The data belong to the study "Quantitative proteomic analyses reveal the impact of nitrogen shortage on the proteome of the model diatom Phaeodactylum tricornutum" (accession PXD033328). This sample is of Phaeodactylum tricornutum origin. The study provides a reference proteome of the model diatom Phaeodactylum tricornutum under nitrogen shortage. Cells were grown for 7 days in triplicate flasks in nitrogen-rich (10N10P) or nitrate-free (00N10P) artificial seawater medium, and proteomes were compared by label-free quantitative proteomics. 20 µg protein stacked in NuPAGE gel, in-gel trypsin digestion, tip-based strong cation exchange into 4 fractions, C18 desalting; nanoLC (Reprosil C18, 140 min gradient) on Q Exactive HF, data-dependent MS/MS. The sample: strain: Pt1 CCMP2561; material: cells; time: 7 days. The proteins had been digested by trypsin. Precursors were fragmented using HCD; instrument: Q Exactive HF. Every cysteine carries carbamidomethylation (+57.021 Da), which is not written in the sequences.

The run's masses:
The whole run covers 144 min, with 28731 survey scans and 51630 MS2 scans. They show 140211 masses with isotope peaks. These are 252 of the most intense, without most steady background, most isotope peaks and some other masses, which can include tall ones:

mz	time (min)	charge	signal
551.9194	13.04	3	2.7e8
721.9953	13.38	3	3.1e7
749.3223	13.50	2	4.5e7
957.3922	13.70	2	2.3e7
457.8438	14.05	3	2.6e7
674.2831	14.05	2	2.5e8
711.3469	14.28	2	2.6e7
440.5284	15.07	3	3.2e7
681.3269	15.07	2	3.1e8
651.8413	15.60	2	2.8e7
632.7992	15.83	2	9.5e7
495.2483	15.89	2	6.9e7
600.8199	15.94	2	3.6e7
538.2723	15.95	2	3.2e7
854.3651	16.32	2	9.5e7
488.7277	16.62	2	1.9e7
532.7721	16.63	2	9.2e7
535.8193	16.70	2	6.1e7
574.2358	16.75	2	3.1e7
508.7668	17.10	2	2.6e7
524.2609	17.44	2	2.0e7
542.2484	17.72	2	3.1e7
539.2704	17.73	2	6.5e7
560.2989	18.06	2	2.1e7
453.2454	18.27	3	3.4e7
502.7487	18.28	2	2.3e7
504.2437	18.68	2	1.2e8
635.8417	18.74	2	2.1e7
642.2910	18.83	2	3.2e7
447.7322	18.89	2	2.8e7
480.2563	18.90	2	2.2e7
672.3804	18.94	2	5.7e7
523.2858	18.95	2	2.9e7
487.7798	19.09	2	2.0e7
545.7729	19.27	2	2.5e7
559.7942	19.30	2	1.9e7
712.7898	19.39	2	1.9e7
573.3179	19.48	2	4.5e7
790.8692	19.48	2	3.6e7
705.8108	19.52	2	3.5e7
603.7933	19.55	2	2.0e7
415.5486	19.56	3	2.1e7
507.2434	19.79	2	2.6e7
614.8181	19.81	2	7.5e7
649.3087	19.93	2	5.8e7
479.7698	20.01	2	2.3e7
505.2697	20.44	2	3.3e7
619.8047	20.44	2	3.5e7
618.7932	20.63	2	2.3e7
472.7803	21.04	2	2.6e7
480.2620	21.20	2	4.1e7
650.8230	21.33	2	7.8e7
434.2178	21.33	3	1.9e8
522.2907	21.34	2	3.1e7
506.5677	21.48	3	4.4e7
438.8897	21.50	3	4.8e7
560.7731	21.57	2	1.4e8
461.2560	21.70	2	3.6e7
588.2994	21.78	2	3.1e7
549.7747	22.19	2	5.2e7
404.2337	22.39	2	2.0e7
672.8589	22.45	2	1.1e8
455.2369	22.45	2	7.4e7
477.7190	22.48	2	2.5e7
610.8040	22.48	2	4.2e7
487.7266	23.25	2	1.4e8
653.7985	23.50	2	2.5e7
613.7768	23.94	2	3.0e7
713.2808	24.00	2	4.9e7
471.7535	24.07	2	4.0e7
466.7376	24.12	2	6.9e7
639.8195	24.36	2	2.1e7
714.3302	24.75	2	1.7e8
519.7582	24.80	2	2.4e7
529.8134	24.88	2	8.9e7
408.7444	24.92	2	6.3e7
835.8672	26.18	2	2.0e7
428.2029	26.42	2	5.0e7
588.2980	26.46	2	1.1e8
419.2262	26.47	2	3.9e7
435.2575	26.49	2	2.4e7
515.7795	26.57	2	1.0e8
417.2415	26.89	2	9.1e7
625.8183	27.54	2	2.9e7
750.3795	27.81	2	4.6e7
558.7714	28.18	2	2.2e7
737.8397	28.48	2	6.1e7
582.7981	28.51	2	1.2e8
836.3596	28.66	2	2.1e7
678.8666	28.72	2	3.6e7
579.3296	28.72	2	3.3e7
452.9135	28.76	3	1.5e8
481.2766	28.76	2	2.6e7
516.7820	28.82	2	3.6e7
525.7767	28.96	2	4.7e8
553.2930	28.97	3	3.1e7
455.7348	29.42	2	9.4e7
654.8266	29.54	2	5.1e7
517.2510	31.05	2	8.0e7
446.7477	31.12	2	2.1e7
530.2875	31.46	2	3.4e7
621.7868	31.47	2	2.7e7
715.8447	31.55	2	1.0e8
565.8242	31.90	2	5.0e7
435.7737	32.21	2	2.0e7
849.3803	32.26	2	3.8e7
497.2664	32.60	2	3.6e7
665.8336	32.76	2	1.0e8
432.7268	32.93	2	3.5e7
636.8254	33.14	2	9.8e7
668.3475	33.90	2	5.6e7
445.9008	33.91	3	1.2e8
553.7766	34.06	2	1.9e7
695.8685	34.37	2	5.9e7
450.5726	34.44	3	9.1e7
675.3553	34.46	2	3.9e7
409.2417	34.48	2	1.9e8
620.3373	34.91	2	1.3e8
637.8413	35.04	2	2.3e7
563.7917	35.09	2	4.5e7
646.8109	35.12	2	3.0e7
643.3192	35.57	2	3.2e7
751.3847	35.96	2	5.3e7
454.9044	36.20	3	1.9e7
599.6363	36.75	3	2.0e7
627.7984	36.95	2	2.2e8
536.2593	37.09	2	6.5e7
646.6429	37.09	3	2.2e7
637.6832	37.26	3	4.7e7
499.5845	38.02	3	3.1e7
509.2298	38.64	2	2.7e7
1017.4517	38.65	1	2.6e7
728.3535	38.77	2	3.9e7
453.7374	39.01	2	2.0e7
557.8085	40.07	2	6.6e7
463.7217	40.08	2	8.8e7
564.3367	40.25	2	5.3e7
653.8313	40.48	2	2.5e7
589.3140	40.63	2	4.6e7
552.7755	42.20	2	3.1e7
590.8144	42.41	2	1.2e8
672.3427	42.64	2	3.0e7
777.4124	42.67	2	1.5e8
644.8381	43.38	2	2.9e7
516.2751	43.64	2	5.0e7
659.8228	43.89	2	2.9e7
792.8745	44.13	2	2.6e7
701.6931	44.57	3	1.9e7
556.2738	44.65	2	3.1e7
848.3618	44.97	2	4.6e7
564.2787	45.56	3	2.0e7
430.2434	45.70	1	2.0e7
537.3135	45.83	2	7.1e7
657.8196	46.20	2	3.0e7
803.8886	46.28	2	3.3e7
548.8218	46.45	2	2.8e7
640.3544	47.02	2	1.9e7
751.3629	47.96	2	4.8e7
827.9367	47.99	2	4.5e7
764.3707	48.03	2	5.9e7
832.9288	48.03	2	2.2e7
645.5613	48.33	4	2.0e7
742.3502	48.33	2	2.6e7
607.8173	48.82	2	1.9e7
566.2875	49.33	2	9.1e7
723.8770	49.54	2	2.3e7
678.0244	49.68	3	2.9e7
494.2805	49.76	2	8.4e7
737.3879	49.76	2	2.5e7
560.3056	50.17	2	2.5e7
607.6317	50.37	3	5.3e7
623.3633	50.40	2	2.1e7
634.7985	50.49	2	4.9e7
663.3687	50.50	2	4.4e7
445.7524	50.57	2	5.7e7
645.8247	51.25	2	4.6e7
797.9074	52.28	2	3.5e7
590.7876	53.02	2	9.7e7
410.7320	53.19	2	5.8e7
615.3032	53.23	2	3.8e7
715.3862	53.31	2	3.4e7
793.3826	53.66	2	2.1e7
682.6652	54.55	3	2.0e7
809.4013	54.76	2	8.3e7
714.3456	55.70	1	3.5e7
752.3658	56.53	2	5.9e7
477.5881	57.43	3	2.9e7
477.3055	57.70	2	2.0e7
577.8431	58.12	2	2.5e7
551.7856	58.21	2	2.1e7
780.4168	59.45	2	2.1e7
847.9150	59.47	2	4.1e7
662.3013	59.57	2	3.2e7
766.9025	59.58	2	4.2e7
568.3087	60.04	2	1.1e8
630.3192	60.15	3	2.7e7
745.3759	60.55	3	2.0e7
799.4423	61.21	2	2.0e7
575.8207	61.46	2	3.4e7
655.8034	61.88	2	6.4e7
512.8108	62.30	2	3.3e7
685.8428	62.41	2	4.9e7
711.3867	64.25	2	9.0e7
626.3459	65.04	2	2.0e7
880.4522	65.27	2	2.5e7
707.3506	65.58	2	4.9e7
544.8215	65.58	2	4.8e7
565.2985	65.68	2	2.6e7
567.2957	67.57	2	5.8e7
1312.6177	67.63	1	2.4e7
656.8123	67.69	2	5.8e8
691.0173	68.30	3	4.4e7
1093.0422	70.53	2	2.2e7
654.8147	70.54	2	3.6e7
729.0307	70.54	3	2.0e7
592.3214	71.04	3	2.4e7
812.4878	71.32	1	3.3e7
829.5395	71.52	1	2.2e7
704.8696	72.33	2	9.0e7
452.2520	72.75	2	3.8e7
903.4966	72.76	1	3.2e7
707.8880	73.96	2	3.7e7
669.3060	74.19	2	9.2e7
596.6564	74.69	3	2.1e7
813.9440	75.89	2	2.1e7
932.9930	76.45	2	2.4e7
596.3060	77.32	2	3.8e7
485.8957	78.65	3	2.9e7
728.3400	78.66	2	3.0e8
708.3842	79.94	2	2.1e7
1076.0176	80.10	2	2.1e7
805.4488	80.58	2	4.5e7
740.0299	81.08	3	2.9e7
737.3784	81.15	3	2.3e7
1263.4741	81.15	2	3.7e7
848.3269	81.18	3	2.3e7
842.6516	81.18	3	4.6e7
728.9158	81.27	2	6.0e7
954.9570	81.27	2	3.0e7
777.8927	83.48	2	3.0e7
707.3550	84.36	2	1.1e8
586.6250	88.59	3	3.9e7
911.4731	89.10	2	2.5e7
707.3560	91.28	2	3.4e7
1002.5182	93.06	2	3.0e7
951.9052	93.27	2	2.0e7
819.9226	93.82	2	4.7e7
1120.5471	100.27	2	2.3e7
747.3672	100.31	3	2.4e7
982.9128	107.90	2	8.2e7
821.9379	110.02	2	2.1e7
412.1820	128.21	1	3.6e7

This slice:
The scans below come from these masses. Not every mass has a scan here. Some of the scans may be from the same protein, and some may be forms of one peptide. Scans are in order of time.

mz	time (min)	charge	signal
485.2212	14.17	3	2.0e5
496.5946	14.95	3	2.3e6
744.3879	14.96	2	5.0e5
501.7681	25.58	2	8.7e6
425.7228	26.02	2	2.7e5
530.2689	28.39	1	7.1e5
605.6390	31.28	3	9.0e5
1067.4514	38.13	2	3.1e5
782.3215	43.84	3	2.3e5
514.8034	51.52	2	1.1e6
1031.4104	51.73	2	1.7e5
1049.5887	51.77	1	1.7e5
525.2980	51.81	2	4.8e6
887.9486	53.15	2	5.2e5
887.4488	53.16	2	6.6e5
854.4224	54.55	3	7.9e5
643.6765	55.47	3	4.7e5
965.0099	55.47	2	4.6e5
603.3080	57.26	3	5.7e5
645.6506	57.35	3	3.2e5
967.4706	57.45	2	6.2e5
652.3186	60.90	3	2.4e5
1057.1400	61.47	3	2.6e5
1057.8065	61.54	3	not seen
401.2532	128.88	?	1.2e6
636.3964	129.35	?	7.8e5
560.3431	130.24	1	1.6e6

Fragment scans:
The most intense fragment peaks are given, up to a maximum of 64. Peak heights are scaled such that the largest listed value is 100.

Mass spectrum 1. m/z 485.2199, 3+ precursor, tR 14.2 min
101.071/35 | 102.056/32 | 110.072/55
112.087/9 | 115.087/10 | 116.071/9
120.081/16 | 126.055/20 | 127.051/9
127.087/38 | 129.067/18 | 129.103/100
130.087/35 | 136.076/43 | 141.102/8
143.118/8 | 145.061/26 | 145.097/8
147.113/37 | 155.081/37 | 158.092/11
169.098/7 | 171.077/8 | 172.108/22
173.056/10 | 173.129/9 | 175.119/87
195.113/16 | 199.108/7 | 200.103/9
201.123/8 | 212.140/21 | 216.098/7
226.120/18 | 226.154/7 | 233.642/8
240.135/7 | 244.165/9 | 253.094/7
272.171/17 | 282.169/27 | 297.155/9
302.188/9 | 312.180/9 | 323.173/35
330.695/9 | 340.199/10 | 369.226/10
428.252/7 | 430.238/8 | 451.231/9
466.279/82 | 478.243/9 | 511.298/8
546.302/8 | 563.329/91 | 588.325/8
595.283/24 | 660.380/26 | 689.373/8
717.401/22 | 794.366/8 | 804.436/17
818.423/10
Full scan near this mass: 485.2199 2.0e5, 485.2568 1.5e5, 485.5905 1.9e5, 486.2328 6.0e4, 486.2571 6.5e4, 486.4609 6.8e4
Annotated peaks:
mz,ion
175.12,y1
312.18,y2
588.33,y4
689.37,y5
818.42,y6
478.24,y7++
173.06,b2
158.09,y1-NH3
145.06,a2
102.06,imm E
110.07,imm H
112.09,imm R-NH3
136.08,imm Y
Proposed peptide: DGNPDHETYLHR [99%]

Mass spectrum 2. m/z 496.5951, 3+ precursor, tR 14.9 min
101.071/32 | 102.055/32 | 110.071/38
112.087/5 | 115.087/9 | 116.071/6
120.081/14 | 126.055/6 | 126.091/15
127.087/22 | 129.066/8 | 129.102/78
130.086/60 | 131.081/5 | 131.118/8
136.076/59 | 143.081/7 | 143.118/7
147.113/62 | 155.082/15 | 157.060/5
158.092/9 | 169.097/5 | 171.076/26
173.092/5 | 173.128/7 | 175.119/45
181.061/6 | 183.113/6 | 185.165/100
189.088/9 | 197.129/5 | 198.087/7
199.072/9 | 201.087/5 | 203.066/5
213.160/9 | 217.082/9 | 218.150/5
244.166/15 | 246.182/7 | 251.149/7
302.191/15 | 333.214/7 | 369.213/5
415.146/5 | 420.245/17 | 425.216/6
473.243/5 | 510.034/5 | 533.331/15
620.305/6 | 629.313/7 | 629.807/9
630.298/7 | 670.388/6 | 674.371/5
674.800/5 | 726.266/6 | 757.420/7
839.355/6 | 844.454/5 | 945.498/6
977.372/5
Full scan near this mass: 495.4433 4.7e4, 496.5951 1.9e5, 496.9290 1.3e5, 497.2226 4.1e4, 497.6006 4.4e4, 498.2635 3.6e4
Annotated peaks:
mz,ion
147.11,y1
246.18,y2
333.21,y3
420.25,y4
533.33,y5
670.39,y6
757.42,y7
844.45,y8
945.50,y9
213.16,b2
129.10,y1-H2O
130.09,y1-NH3
629.31,y12-H2O++
185.17,a2
425.22,internal SSHL
101.07,imm Q
110.07,imm H
Proposed peptide: VIQSDTSSHLSSVK [99%]

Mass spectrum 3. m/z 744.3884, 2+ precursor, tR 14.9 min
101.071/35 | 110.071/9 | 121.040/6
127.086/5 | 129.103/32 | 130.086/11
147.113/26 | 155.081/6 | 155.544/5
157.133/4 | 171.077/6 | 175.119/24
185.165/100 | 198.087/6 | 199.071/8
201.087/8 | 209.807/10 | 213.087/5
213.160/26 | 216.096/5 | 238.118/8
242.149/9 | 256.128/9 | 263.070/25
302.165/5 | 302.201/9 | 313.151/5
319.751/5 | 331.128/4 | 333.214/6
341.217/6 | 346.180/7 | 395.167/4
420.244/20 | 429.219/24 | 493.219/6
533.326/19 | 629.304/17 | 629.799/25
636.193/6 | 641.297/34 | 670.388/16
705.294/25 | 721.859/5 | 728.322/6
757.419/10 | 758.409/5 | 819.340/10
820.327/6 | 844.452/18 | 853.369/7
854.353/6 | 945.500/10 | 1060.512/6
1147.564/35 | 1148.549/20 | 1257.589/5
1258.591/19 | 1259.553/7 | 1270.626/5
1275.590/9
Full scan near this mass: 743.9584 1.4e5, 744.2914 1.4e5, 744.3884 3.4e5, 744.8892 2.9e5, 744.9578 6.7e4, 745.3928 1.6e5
Same neutral mass as scan 2, at another charge and at about the same time. Shared peaks include scan 2's y1, y3, y4, y5, y6, y7, y8 and y9.
Annotated peaks:
mz,ion
147.11,y1
333.21,y3
420.24,y4
533.33,y5
670.39,y6
757.42,y7
844.45,y8
945.50,y9
1060.51,y10
1147.56,y11
213.16,b2
341.22,b3
129.10,y1-H2O
130.09,y1-NH3
1257.59,y12-H2O
1258.59,y12-NH3
629.30,y12-H2O++
629.80,y12-NH3++
185.17,a2
198.09,internal QS-H2O
216.10,internal QS
242.15,internal IQ
101.07,imm Q
110.07,imm H
Proposed peptide: VIQSDTSSHLSSVK [99%]

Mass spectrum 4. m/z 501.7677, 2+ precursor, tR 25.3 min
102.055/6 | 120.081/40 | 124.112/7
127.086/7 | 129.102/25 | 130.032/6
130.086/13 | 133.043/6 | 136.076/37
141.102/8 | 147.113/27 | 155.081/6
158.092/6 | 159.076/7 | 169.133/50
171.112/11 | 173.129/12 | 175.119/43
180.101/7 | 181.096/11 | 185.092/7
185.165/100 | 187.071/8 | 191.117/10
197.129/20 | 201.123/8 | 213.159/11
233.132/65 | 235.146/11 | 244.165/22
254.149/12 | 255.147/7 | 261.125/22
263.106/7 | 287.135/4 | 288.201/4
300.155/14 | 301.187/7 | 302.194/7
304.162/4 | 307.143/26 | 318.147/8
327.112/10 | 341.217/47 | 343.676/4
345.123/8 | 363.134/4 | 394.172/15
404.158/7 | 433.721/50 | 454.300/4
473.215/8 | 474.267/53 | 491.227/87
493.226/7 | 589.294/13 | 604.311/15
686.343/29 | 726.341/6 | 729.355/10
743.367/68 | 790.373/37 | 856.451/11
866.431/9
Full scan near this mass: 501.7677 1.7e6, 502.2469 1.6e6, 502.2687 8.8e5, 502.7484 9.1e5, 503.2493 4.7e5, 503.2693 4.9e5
Annotated peaks:
mz,ion
147.11,y1
307.14,y2
394.17,y3
491.23,y4
604.31,y5
790.37,y7
213.16,b2
129.10,y1-H2O
130.09,y1-NH3
473.22,y4-H2O
185.17,a2
300.16,internal IGE
327.11,internal PSC-H2O
345.12,internal PSC
102.06,imm E
133.04,imm C(cam)
Proposed peptide: VIGELPSCK [99%]

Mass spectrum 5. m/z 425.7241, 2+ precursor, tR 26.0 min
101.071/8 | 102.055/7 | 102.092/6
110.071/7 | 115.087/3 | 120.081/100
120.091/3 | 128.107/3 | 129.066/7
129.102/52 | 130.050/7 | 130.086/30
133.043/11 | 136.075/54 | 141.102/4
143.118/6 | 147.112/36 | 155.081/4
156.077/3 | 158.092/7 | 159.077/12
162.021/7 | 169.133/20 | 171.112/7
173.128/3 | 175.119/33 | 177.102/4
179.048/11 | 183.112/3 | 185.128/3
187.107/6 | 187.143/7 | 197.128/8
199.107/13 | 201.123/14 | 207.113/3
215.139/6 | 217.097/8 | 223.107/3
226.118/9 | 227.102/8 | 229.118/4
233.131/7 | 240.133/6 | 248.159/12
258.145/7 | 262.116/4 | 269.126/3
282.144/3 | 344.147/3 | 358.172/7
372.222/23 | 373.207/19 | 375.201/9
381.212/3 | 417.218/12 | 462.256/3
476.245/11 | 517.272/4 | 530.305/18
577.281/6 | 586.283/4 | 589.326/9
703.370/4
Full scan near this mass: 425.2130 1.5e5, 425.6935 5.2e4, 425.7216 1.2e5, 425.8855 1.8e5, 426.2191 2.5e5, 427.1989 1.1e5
Annotated peaks:
mz,ion
175.12,y1
589.33,y5
703.37,y6
262.12,b2
375.20,b3
476.25,b4
158.09,y1-NH3
358.17,b3-NH3
102.06,imm E
120.08,imm F
Proposed peptide: FNITAER [95%]

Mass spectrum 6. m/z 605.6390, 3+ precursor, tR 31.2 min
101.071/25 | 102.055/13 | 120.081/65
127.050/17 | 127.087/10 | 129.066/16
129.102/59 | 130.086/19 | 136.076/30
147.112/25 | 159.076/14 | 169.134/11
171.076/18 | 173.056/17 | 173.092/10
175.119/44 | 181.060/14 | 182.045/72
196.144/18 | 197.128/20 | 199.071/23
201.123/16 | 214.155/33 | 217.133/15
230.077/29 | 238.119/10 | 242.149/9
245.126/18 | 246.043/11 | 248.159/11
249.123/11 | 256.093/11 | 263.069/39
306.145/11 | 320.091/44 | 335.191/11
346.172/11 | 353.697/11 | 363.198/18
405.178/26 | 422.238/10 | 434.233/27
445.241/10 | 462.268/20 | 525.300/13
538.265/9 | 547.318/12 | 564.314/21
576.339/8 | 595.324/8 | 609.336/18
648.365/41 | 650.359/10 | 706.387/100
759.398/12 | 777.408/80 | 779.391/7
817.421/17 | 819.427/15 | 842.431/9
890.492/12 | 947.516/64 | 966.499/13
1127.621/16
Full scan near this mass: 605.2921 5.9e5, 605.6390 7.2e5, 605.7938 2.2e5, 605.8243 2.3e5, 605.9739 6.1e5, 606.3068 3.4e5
Annotated peaks:
mz,ion
175.12,y1
363.20,y3
462.27,y4
609.34,y5
706.39,y6
353.70,y6++
1127.62,y10
564.31,y10++
173.06,b2
230.08,b3
245.13,y2-NH3
346.17,y3-NH3
445.24,y4-NH3
817.42,y7-NH3
422.24,internal PPVQ
101.07,imm Q
120.08,imm F
Proposed peptide: GDGTDNKPPVQPFVTSR [99%]

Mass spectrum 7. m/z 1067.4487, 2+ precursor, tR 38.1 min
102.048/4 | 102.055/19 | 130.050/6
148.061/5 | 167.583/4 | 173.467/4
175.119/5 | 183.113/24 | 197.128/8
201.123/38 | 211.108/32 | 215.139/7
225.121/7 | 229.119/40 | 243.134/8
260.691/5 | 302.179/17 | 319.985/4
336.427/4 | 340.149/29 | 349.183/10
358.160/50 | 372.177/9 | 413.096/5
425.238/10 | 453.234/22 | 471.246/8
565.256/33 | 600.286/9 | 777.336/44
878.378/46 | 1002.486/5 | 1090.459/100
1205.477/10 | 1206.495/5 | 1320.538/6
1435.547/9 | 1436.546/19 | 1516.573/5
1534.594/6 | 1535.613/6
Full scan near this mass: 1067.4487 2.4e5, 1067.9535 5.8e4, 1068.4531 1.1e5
Annotated peaks:
mz,ion
175.12,y1
349.18,y3
565.26,y5
777.34,y7
878.38,y8
1090.46,y10
1205.48,y11
1320.54,y12
1435.55,y13
1534.59,y14
229.12,b2
358.16,b3
471.25,b4
600.29,b5
1516.57,y14-H2O
211.11,b2-H2O
340.15,b3-H2O
453.23,b4-H2O
102.06,a1
201.12,a2
215.14,internal EI-CO
225.12,internal EI-H2O
243.13,internal EI
372.18,internal EIE
Proposed peptide: EVEIEVDDDPDTPDSESSR [99%]

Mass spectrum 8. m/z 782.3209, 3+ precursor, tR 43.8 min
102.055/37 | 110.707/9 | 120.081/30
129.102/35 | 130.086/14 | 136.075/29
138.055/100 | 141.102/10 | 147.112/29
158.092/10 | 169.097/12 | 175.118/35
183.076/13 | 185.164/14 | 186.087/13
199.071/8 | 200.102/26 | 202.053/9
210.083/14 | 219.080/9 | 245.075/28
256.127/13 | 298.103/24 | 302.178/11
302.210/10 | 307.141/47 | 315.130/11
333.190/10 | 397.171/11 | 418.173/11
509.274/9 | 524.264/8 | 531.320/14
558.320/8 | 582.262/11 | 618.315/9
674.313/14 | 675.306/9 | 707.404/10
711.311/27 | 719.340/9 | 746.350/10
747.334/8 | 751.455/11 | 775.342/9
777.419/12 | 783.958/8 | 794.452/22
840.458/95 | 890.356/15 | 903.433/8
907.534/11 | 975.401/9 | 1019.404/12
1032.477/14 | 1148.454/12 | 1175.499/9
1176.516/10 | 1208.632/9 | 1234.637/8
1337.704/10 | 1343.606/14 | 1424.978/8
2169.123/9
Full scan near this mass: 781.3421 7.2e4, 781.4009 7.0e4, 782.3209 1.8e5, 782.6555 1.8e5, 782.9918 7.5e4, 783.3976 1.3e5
Annotated peaks:
mz,ion
147.11,y1
307.14,y2
582.26,y4
711.31,y5
775.34,b6
890.36,b7
1019.40,b8
1148.45,b9
129.10,y1-H2O
130.09,y1-NH3
418.17,y3-NH3
102.06,a1
120.08,imm F
Proposed peptide: ERECSIDEEEDEIEFQCK [90%]

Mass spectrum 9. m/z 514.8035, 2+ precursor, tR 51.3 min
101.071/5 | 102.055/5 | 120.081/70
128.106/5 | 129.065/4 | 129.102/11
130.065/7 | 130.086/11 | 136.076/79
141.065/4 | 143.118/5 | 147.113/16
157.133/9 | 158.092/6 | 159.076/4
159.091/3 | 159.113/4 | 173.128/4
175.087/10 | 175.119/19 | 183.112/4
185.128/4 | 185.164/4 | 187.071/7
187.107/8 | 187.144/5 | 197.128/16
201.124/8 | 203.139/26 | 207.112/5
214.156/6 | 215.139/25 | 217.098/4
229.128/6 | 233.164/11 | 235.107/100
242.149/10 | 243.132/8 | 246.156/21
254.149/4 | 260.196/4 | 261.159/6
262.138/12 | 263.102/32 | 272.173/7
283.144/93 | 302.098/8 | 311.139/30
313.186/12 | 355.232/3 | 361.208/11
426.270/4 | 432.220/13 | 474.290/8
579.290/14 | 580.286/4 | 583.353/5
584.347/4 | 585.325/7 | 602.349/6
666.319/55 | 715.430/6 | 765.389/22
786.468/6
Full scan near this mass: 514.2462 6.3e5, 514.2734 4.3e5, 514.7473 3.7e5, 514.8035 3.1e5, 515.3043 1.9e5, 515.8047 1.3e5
Annotated peaks:
mz,ion
147.11,y1
262.14,y2
361.21,y3
474.29,y4
602.35,y5
715.43,y6
786.47,y7
243.13,b2
129.10,y1-H2O
130.09,y1-NH3
585.33,y5-NH3
102.06,a1
215.14,a2
101.07,imm Q
Proposed peptide: ELAIQIVDK [90%]

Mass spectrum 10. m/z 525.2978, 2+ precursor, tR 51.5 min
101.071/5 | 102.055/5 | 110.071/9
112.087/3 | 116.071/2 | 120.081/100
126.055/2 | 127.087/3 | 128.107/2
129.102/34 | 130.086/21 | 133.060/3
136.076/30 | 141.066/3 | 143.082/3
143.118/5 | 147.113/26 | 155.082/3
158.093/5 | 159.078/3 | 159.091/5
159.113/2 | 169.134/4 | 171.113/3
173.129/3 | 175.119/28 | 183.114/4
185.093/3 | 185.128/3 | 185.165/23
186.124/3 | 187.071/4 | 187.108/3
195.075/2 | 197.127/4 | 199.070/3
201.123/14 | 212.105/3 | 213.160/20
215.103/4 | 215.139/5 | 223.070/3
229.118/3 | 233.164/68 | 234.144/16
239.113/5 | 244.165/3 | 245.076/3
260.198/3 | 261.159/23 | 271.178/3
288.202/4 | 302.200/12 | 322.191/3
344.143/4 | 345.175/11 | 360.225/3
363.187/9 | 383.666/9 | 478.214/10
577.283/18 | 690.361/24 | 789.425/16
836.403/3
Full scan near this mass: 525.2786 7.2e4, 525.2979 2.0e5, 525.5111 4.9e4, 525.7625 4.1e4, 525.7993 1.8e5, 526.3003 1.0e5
Annotated peaks:
mz,ion
147.11,y1
234.14,y2
363.19,y3
478.21,y4
577.28,y5
690.36,y6
789.43,y7
261.16,b2
360.23,b3
129.10,y1-H2O
130.09,y1-NH3
345.18,y3-H2O
233.16,a2
185.17,internal IV-CO
187.11,internal VD-CO
213.16,internal IV
215.10,internal VD
245.08,internal DE
344.14,internal VDE
102.06,imm E
120.08,imm F
Proposed peptide: FIVIVDESK [99%]

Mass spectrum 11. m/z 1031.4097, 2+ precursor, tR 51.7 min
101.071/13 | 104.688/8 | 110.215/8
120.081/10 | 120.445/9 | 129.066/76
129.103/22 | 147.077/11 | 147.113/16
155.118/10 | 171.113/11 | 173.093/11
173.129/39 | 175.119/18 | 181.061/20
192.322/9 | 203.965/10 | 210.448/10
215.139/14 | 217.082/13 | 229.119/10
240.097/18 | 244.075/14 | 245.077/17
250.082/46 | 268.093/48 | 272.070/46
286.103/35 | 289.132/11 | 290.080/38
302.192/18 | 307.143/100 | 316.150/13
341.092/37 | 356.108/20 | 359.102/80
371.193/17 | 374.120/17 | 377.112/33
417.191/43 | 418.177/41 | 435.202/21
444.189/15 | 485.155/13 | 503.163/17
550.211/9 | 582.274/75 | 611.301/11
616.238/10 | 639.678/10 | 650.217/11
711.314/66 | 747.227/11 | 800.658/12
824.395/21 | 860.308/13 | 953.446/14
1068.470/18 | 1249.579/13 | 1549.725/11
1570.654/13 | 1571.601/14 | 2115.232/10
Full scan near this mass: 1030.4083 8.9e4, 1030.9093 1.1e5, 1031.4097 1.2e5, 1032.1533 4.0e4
Annotated peaks:
mz,ion
147.11,y1
307.14,y2
435.20,y3
582.27,y4
711.31,y5
824.40,y6
953.45,y7
1068.47,y8
290.08,b2
377.11,b3
129.10,y1-H2O
289.13,y2-H2O
417.19,y3-H2O
418.18,y3-NH3
272.07,b2-H2O
359.10,b3-H2O
316.15,internal SID
356.11,internal DEE-H2O
374.12,internal DEE
503.16,internal DEEE
101.07,imm Q
120.08,imm F
Proposed peptide: ECSIDEEEDEIEFQCK as its M+2 isotope [99%]

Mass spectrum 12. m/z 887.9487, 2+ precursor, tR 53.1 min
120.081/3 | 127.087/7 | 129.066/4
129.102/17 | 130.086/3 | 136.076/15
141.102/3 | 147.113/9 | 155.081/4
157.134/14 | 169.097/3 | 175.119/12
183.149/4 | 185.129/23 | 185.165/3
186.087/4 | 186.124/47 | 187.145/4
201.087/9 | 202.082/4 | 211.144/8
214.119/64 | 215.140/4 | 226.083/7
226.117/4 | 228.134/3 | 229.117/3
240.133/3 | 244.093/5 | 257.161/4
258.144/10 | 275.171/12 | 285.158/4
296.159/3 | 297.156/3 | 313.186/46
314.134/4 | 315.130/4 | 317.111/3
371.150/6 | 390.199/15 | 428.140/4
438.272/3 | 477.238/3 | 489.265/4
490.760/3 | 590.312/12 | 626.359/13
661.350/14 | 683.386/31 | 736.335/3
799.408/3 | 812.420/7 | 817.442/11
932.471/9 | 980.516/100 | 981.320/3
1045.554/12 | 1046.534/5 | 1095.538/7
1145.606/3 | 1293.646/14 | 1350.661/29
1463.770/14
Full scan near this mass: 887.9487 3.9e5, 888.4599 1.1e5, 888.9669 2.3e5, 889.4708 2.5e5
Annotated peaks:
mz,ion
147.11,y1
275.17,y2
390.20,y3
489.27,y4
590.31,y5
661.35,y6
817.44,y8
932.47,y9
1045.55,y10
185.13,b2
129.10,y1-H2O
130.09,y1-NH3
257.16,y2-H2O
258.14,y2-NH3
296.16,b3-H2O
1095.54,b11-H2O
157.13,a2
228.13,internal GVA
315.13,internal AEN
317.11,internal NSD
Proposed peptide: LAENSDVLDGVATVDQK as its M+1 isotope [99%]

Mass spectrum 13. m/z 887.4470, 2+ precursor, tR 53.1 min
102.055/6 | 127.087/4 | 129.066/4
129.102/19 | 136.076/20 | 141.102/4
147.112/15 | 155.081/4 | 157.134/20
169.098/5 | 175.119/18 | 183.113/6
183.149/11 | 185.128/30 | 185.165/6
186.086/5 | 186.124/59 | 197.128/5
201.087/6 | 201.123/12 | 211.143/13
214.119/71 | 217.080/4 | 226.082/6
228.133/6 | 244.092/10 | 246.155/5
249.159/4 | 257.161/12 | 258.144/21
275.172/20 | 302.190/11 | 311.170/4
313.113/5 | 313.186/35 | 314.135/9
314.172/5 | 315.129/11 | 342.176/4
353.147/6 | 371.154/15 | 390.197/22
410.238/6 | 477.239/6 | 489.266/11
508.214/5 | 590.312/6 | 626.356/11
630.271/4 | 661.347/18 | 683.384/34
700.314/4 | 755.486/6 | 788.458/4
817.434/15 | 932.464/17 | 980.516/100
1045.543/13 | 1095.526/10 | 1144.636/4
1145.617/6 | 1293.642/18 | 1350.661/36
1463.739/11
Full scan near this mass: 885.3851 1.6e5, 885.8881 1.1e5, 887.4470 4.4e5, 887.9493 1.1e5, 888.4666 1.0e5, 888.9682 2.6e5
Annotated peaks:
mz,ion
147.11,y1
275.17,y2
390.20,y3
489.27,y4
590.31,y5
661.35,y6
817.43,y8
932.46,y9
1045.54,y10
185.13,b2
314.17,b3
630.27,b6
129.10,y1-H2O
257.16,y2-H2O
258.14,y2-NH3
1095.53,b11-H2O
157.13,a2
228.13,internal GVA
315.13,internal AEN
102.06,imm E
Proposed peptide: LAENSDVLDGVATVDQK [99%]

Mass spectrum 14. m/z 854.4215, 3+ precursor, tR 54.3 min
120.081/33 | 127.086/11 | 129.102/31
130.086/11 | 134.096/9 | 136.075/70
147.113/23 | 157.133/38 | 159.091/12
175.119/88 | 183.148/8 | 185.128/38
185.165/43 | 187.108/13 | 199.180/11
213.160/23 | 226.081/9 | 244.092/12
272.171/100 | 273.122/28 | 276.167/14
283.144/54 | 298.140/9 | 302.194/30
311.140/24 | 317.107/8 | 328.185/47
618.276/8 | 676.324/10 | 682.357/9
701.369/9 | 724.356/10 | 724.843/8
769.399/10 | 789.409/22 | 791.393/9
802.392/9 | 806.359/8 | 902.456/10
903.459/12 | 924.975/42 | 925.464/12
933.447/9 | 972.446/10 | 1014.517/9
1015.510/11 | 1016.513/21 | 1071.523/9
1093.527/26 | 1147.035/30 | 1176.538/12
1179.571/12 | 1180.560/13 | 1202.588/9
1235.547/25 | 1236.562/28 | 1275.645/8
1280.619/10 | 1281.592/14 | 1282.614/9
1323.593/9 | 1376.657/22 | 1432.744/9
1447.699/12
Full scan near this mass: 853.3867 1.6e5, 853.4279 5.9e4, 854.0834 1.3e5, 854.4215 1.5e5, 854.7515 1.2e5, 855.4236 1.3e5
Annotated peaks:
mz,ion
175.12,y1
276.17,y2
676.32,y6
933.45,y8
1176.54,y10
1376.66,y12
1447.70,y13
724.36,y13++
802.39,y15++
185.13,b2
1179.57,y22-H2O++
157.13,a2
1280.62,parent++
317.11,internal NSD
328.19,internal DVL
Proposed peptide: LAENSDVLDGVATVDQKEEAAETR as its M+1 isotope [85%]

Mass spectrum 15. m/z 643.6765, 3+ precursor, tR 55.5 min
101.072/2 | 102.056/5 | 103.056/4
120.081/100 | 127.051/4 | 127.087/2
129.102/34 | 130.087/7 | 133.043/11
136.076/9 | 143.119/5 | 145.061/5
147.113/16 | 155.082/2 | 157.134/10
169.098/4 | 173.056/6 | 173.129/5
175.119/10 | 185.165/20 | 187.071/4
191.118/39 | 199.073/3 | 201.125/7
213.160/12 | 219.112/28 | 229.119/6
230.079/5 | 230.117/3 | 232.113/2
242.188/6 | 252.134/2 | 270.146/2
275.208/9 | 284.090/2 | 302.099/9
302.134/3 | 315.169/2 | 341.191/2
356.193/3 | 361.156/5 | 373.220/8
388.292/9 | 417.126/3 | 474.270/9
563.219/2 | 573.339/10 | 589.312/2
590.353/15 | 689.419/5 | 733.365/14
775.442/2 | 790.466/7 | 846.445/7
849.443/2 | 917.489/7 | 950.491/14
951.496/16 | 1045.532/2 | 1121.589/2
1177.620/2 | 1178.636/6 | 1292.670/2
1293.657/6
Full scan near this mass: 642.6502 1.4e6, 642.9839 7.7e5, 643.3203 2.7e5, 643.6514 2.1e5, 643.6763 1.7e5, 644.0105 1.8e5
Annotated peaks:
mz,ion
175.12,y1
373.22,y3
474.27,y4
573.34,y5
733.37,y6
846.45,y7
917.49,y8
1045.53,y9
213.16,b2
356.19,y3-NH3
229.12,y4-NH3++
1178.64,b12-H2O
185.17,a2
101.07,imm Q
133.04,imm C(cam)
Proposed peptide: IVVDSPATTQALCVTPTR [99%]

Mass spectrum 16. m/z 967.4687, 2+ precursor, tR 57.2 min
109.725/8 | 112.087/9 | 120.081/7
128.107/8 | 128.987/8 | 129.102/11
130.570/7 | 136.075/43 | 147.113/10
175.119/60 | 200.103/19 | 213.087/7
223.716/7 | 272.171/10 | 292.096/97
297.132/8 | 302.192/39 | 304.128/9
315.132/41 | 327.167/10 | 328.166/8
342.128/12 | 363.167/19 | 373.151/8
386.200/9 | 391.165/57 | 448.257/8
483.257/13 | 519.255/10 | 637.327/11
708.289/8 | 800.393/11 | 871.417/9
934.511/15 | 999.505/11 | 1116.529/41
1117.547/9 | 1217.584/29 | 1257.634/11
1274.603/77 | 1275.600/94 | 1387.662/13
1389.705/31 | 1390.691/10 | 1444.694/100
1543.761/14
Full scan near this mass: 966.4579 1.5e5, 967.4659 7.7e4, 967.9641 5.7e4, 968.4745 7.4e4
Annotated peaks:
mz,ion
175.12,y1
637.33,y5
800.39,y6
871.42,y7
1116.53,y10
1217.58,y11
1274.60,y12
1387.66,y13
1444.69,y14
1543.76,y15
292.10,b3
391.17,b4
386.20,y3-NH3
327.17,b4-CH4SO
373.15,b4-H2O
483.26,b6-CH4SO
999.51,b12-CH4SO
363.17,a4
112.09,imm R-NH3
136.08,imm Y
1275.60,y12 isotope
Proposed peptide: SGM(ox)VVGLGTGSTAYYAVER [99%]

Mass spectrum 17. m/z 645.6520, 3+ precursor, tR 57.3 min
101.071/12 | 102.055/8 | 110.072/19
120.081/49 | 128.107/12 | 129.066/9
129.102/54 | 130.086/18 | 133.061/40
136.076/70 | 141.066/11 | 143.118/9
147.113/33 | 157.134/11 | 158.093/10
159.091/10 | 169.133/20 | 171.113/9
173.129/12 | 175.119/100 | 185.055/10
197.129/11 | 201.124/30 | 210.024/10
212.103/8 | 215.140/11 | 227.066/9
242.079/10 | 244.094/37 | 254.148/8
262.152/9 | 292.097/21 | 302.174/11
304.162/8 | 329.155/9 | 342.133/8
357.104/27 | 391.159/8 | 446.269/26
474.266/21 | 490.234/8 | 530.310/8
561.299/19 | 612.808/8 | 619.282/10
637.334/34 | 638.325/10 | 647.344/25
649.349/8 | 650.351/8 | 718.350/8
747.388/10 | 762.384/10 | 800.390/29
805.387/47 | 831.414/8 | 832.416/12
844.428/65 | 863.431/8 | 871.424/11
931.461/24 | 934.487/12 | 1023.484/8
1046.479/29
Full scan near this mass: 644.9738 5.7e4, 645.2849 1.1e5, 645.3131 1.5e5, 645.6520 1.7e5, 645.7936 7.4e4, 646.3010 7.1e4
Annotated peaks:
mz,ion
175.12,y1
304.16,y2
474.27,y4
637.33,y5
800.39,y6
871.42,y7
292.10,b3
391.16,b4
490.23,b5
158.09,y1-NH3
102.06,imm E
136.08,imm Y
Proposed peptide: SGM(ox)VVGLGTGSTAYYAVER as its M+1 isotope [99%]

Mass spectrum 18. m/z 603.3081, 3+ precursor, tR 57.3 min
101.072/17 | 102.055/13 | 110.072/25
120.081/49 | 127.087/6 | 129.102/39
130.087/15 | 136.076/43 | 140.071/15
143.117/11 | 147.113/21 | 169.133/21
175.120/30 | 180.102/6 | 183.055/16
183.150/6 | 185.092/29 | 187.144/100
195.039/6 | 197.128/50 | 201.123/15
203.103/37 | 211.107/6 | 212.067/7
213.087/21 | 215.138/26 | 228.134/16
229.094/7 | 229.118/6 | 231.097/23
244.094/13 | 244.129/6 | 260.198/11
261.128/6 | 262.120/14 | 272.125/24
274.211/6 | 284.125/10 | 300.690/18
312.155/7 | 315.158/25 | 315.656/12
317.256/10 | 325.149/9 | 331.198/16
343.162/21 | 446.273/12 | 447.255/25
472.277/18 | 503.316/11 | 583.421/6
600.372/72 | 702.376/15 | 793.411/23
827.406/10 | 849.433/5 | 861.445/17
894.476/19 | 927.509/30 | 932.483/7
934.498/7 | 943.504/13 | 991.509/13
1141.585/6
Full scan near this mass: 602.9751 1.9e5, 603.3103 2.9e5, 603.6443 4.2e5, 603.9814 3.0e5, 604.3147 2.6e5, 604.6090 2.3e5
Annotated peaks:
mz,ion
175.12,y1
446.27,y4
827.41,y7
229.09,b2
212.07,b2-NH3
102.06,imm E
110.07,imm H
Proposed peptide: NNNPINTLVEHDGTLR as its M+1 isotope [45%]

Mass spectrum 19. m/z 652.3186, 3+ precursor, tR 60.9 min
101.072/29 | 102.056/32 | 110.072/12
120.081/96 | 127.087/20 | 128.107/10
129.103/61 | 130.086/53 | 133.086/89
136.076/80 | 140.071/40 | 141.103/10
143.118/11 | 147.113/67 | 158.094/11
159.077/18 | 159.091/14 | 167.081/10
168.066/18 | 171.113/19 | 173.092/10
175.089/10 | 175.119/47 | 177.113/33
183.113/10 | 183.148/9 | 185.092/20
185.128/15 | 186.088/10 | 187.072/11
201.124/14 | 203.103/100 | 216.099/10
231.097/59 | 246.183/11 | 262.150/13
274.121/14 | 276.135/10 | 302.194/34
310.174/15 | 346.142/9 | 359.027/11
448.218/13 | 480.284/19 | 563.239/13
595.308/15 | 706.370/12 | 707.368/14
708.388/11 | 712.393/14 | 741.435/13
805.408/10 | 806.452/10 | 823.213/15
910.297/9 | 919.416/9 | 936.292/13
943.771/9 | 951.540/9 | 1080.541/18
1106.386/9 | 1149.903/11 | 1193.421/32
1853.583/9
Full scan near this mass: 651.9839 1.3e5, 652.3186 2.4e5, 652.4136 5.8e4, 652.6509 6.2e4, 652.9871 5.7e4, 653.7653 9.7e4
Annotated peaks:
mz,ion
147.11,y1
246.18,y2
480.28,y4
595.31,y5
708.39,y6
1080.54,y9
805.41,y14++
231.10,b2
129.10,y1-H2O
130.09,y1-NH3
203.10,a2
102.06,imm E
120.08,imm F
Proposed peptide: TENADTEIEDKIDFSVK as its M+1 isotope [98%]

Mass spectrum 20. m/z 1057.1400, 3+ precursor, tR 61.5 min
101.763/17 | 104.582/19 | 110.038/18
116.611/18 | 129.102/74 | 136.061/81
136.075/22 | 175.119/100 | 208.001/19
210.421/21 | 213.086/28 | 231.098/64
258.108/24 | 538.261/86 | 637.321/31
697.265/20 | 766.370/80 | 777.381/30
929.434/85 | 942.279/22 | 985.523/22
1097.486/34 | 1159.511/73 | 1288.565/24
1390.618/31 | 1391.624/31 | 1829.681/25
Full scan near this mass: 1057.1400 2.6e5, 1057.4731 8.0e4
Annotated peaks:
mz,ion
175.12,y1
538.26,y4
766.37,y6
929.43,y7
1288.57,y10
777.38,b6
213.09,internal TE-H2O
231.10,internal TE
258.11,internal EQ
136.08,imm Y
Proposed peptide: VKYEQEIEQGDTETETETEYEVTFDR as its M+1 isotope [90%]

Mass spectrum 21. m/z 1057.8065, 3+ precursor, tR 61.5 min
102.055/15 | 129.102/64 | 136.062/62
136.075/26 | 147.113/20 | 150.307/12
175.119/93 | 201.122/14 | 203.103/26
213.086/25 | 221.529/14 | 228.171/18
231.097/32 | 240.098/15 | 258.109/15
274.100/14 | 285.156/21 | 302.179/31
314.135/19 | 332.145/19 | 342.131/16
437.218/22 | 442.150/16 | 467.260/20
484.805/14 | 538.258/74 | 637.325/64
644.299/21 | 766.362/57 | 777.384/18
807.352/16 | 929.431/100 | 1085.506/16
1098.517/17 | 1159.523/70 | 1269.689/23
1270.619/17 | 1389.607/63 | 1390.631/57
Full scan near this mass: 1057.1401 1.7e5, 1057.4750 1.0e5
Annotated peaks:
mz,ion
175.12,y1
437.22,y3
538.26,y4
637.33,y5
766.36,y6
929.43,y7
1159.52,y9
1389.61,y11
228.17,b2
777.38,b6
201.12,internal VT
203.10,internal TE-CO
213.09,internal TE-H2O
231.10,internal TE
240.10,internal EQ-H2O
258.11,internal EQ
274.10,internal GDT
314.14,internal TET-H2O
332.15,internal TET
102.06,imm E
136.08,imm Y
Proposed peptide: VKYEQEIEQGDTETETETEYEVTFDR as its M+3 isotope [85%]

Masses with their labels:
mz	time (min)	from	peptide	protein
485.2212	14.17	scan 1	DGNPDHETYLHR	RNA helicase (B7G370)
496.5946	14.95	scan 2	VIQSDTSSHLSSVK	RNA helicase (B7G370)
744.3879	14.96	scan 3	VIQSDTSSHLSSVK	RNA helicase (B7G370)
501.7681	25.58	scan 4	VIGELPSCK	ribose-5-phosphate isomerase (A0A8J9TF24)
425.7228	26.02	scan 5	FNITAER	Uncharacterized protein (A0A8J9WZM7)
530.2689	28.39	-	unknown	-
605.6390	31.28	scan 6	GDGTDNKPPVQPFVTSR	Uncharacterized protein (A0A8J9WZM7)
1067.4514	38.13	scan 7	EVEIEVDDDPDTPDSESSR	Uncharacterized protein (B7FZV5)
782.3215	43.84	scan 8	ERECSIDEEEDEIEFQCK	Uncharacterized protein (B7FZV5)
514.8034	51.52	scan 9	ELAIQIVDK	RNA helicase (B7G370)
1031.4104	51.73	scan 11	ECSIDEEEDEIEFQCK as its M+2 isotope	Uncharacterized protein (B7FZV5)
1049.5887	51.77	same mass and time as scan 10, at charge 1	FIVIVDESK	ribose-5-phosphate isomerase (A0A8J9TF24)
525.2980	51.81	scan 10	FIVIVDESK	ribose-5-phosphate isomerase (A0A8J9TF24)
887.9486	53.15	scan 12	LAENSDVLDGVATVDQK as its M+1 isotope	RNA helicase (B7G370)
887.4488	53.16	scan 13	LAENSDVLDGVATVDQK	RNA helicase (B7G370)
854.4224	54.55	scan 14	LAENSDVLDGVATVDQKEEAAETR as its M+1 isotope	RNA helicase (B7G370)
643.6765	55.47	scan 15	IVVDSPATTQALCVTPTR	RNA helicase (B7G370)
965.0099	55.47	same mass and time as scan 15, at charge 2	IVVDSPATTQALCVTPTR	RNA helicase (B7G370)
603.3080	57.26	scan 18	NNNPINTLVEHDGTLR as its M+1 isotope (only a guess)	Uncharacterized protein (A0A8J9WZM7), if the peptide is right
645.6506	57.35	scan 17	SGM(ox)VVGLGTGSTAYYAVER as its M+1 isotope	ribose-5-phosphate isomerase (A0A8J9TF24)
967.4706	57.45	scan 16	SGM(ox)VVGLGTGSTAYYAVER	ribose-5-phosphate isomerase (A0A8J9TF24)
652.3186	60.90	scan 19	TENADTEIEDKIDFSVK as its M+1 isotope	Uncharacterized protein (B7FZV5)
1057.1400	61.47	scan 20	VKYEQEIEQGDTETETETEYEVTFDR as its M+1 isotope	Uncharacterized protein (B7FZV5)
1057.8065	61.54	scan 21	VKYEQEIEQGDTETETETEYEVTFDR as its M+3 isotope	Uncharacterized protein (B7FZV5)
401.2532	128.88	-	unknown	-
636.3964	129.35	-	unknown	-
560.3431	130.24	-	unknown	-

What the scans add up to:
- Scans 1, 2, 3, 9, 12, 13, 14 and 15: 6 peptides of RNA helicase (PHATRDRAFT_47384, B7G370). These scans cover residues 29-52, 84-97, 161-187 and 424-435 of its 491 residues.
- Scans 4, 10, 16 and 17: 3 peptides of ribose-5-phosphate isomerase (PTTT1_LOCUS7444, A0A8J9TF24). These scans cover residues 66-84, 163-171 and 197-205 of its 287 residues.
- Scans 5 and 6: 2 peptides of Uncharacterized protein (PTTT1_LOCUS7365, A0A8J9WZM7). These scans cover residues 38-54 and 149-155 of its 456 residues. Scan 18 may belong here too.
- Scans 7, 8, 11, 19, 20 and 21: 5 peptides of Uncharacterized protein (PHATRDRAFT_46046, B7FZV5). These scans cover residues 60-77, 80-96, 107-132 and 238-256 of its 377 residues.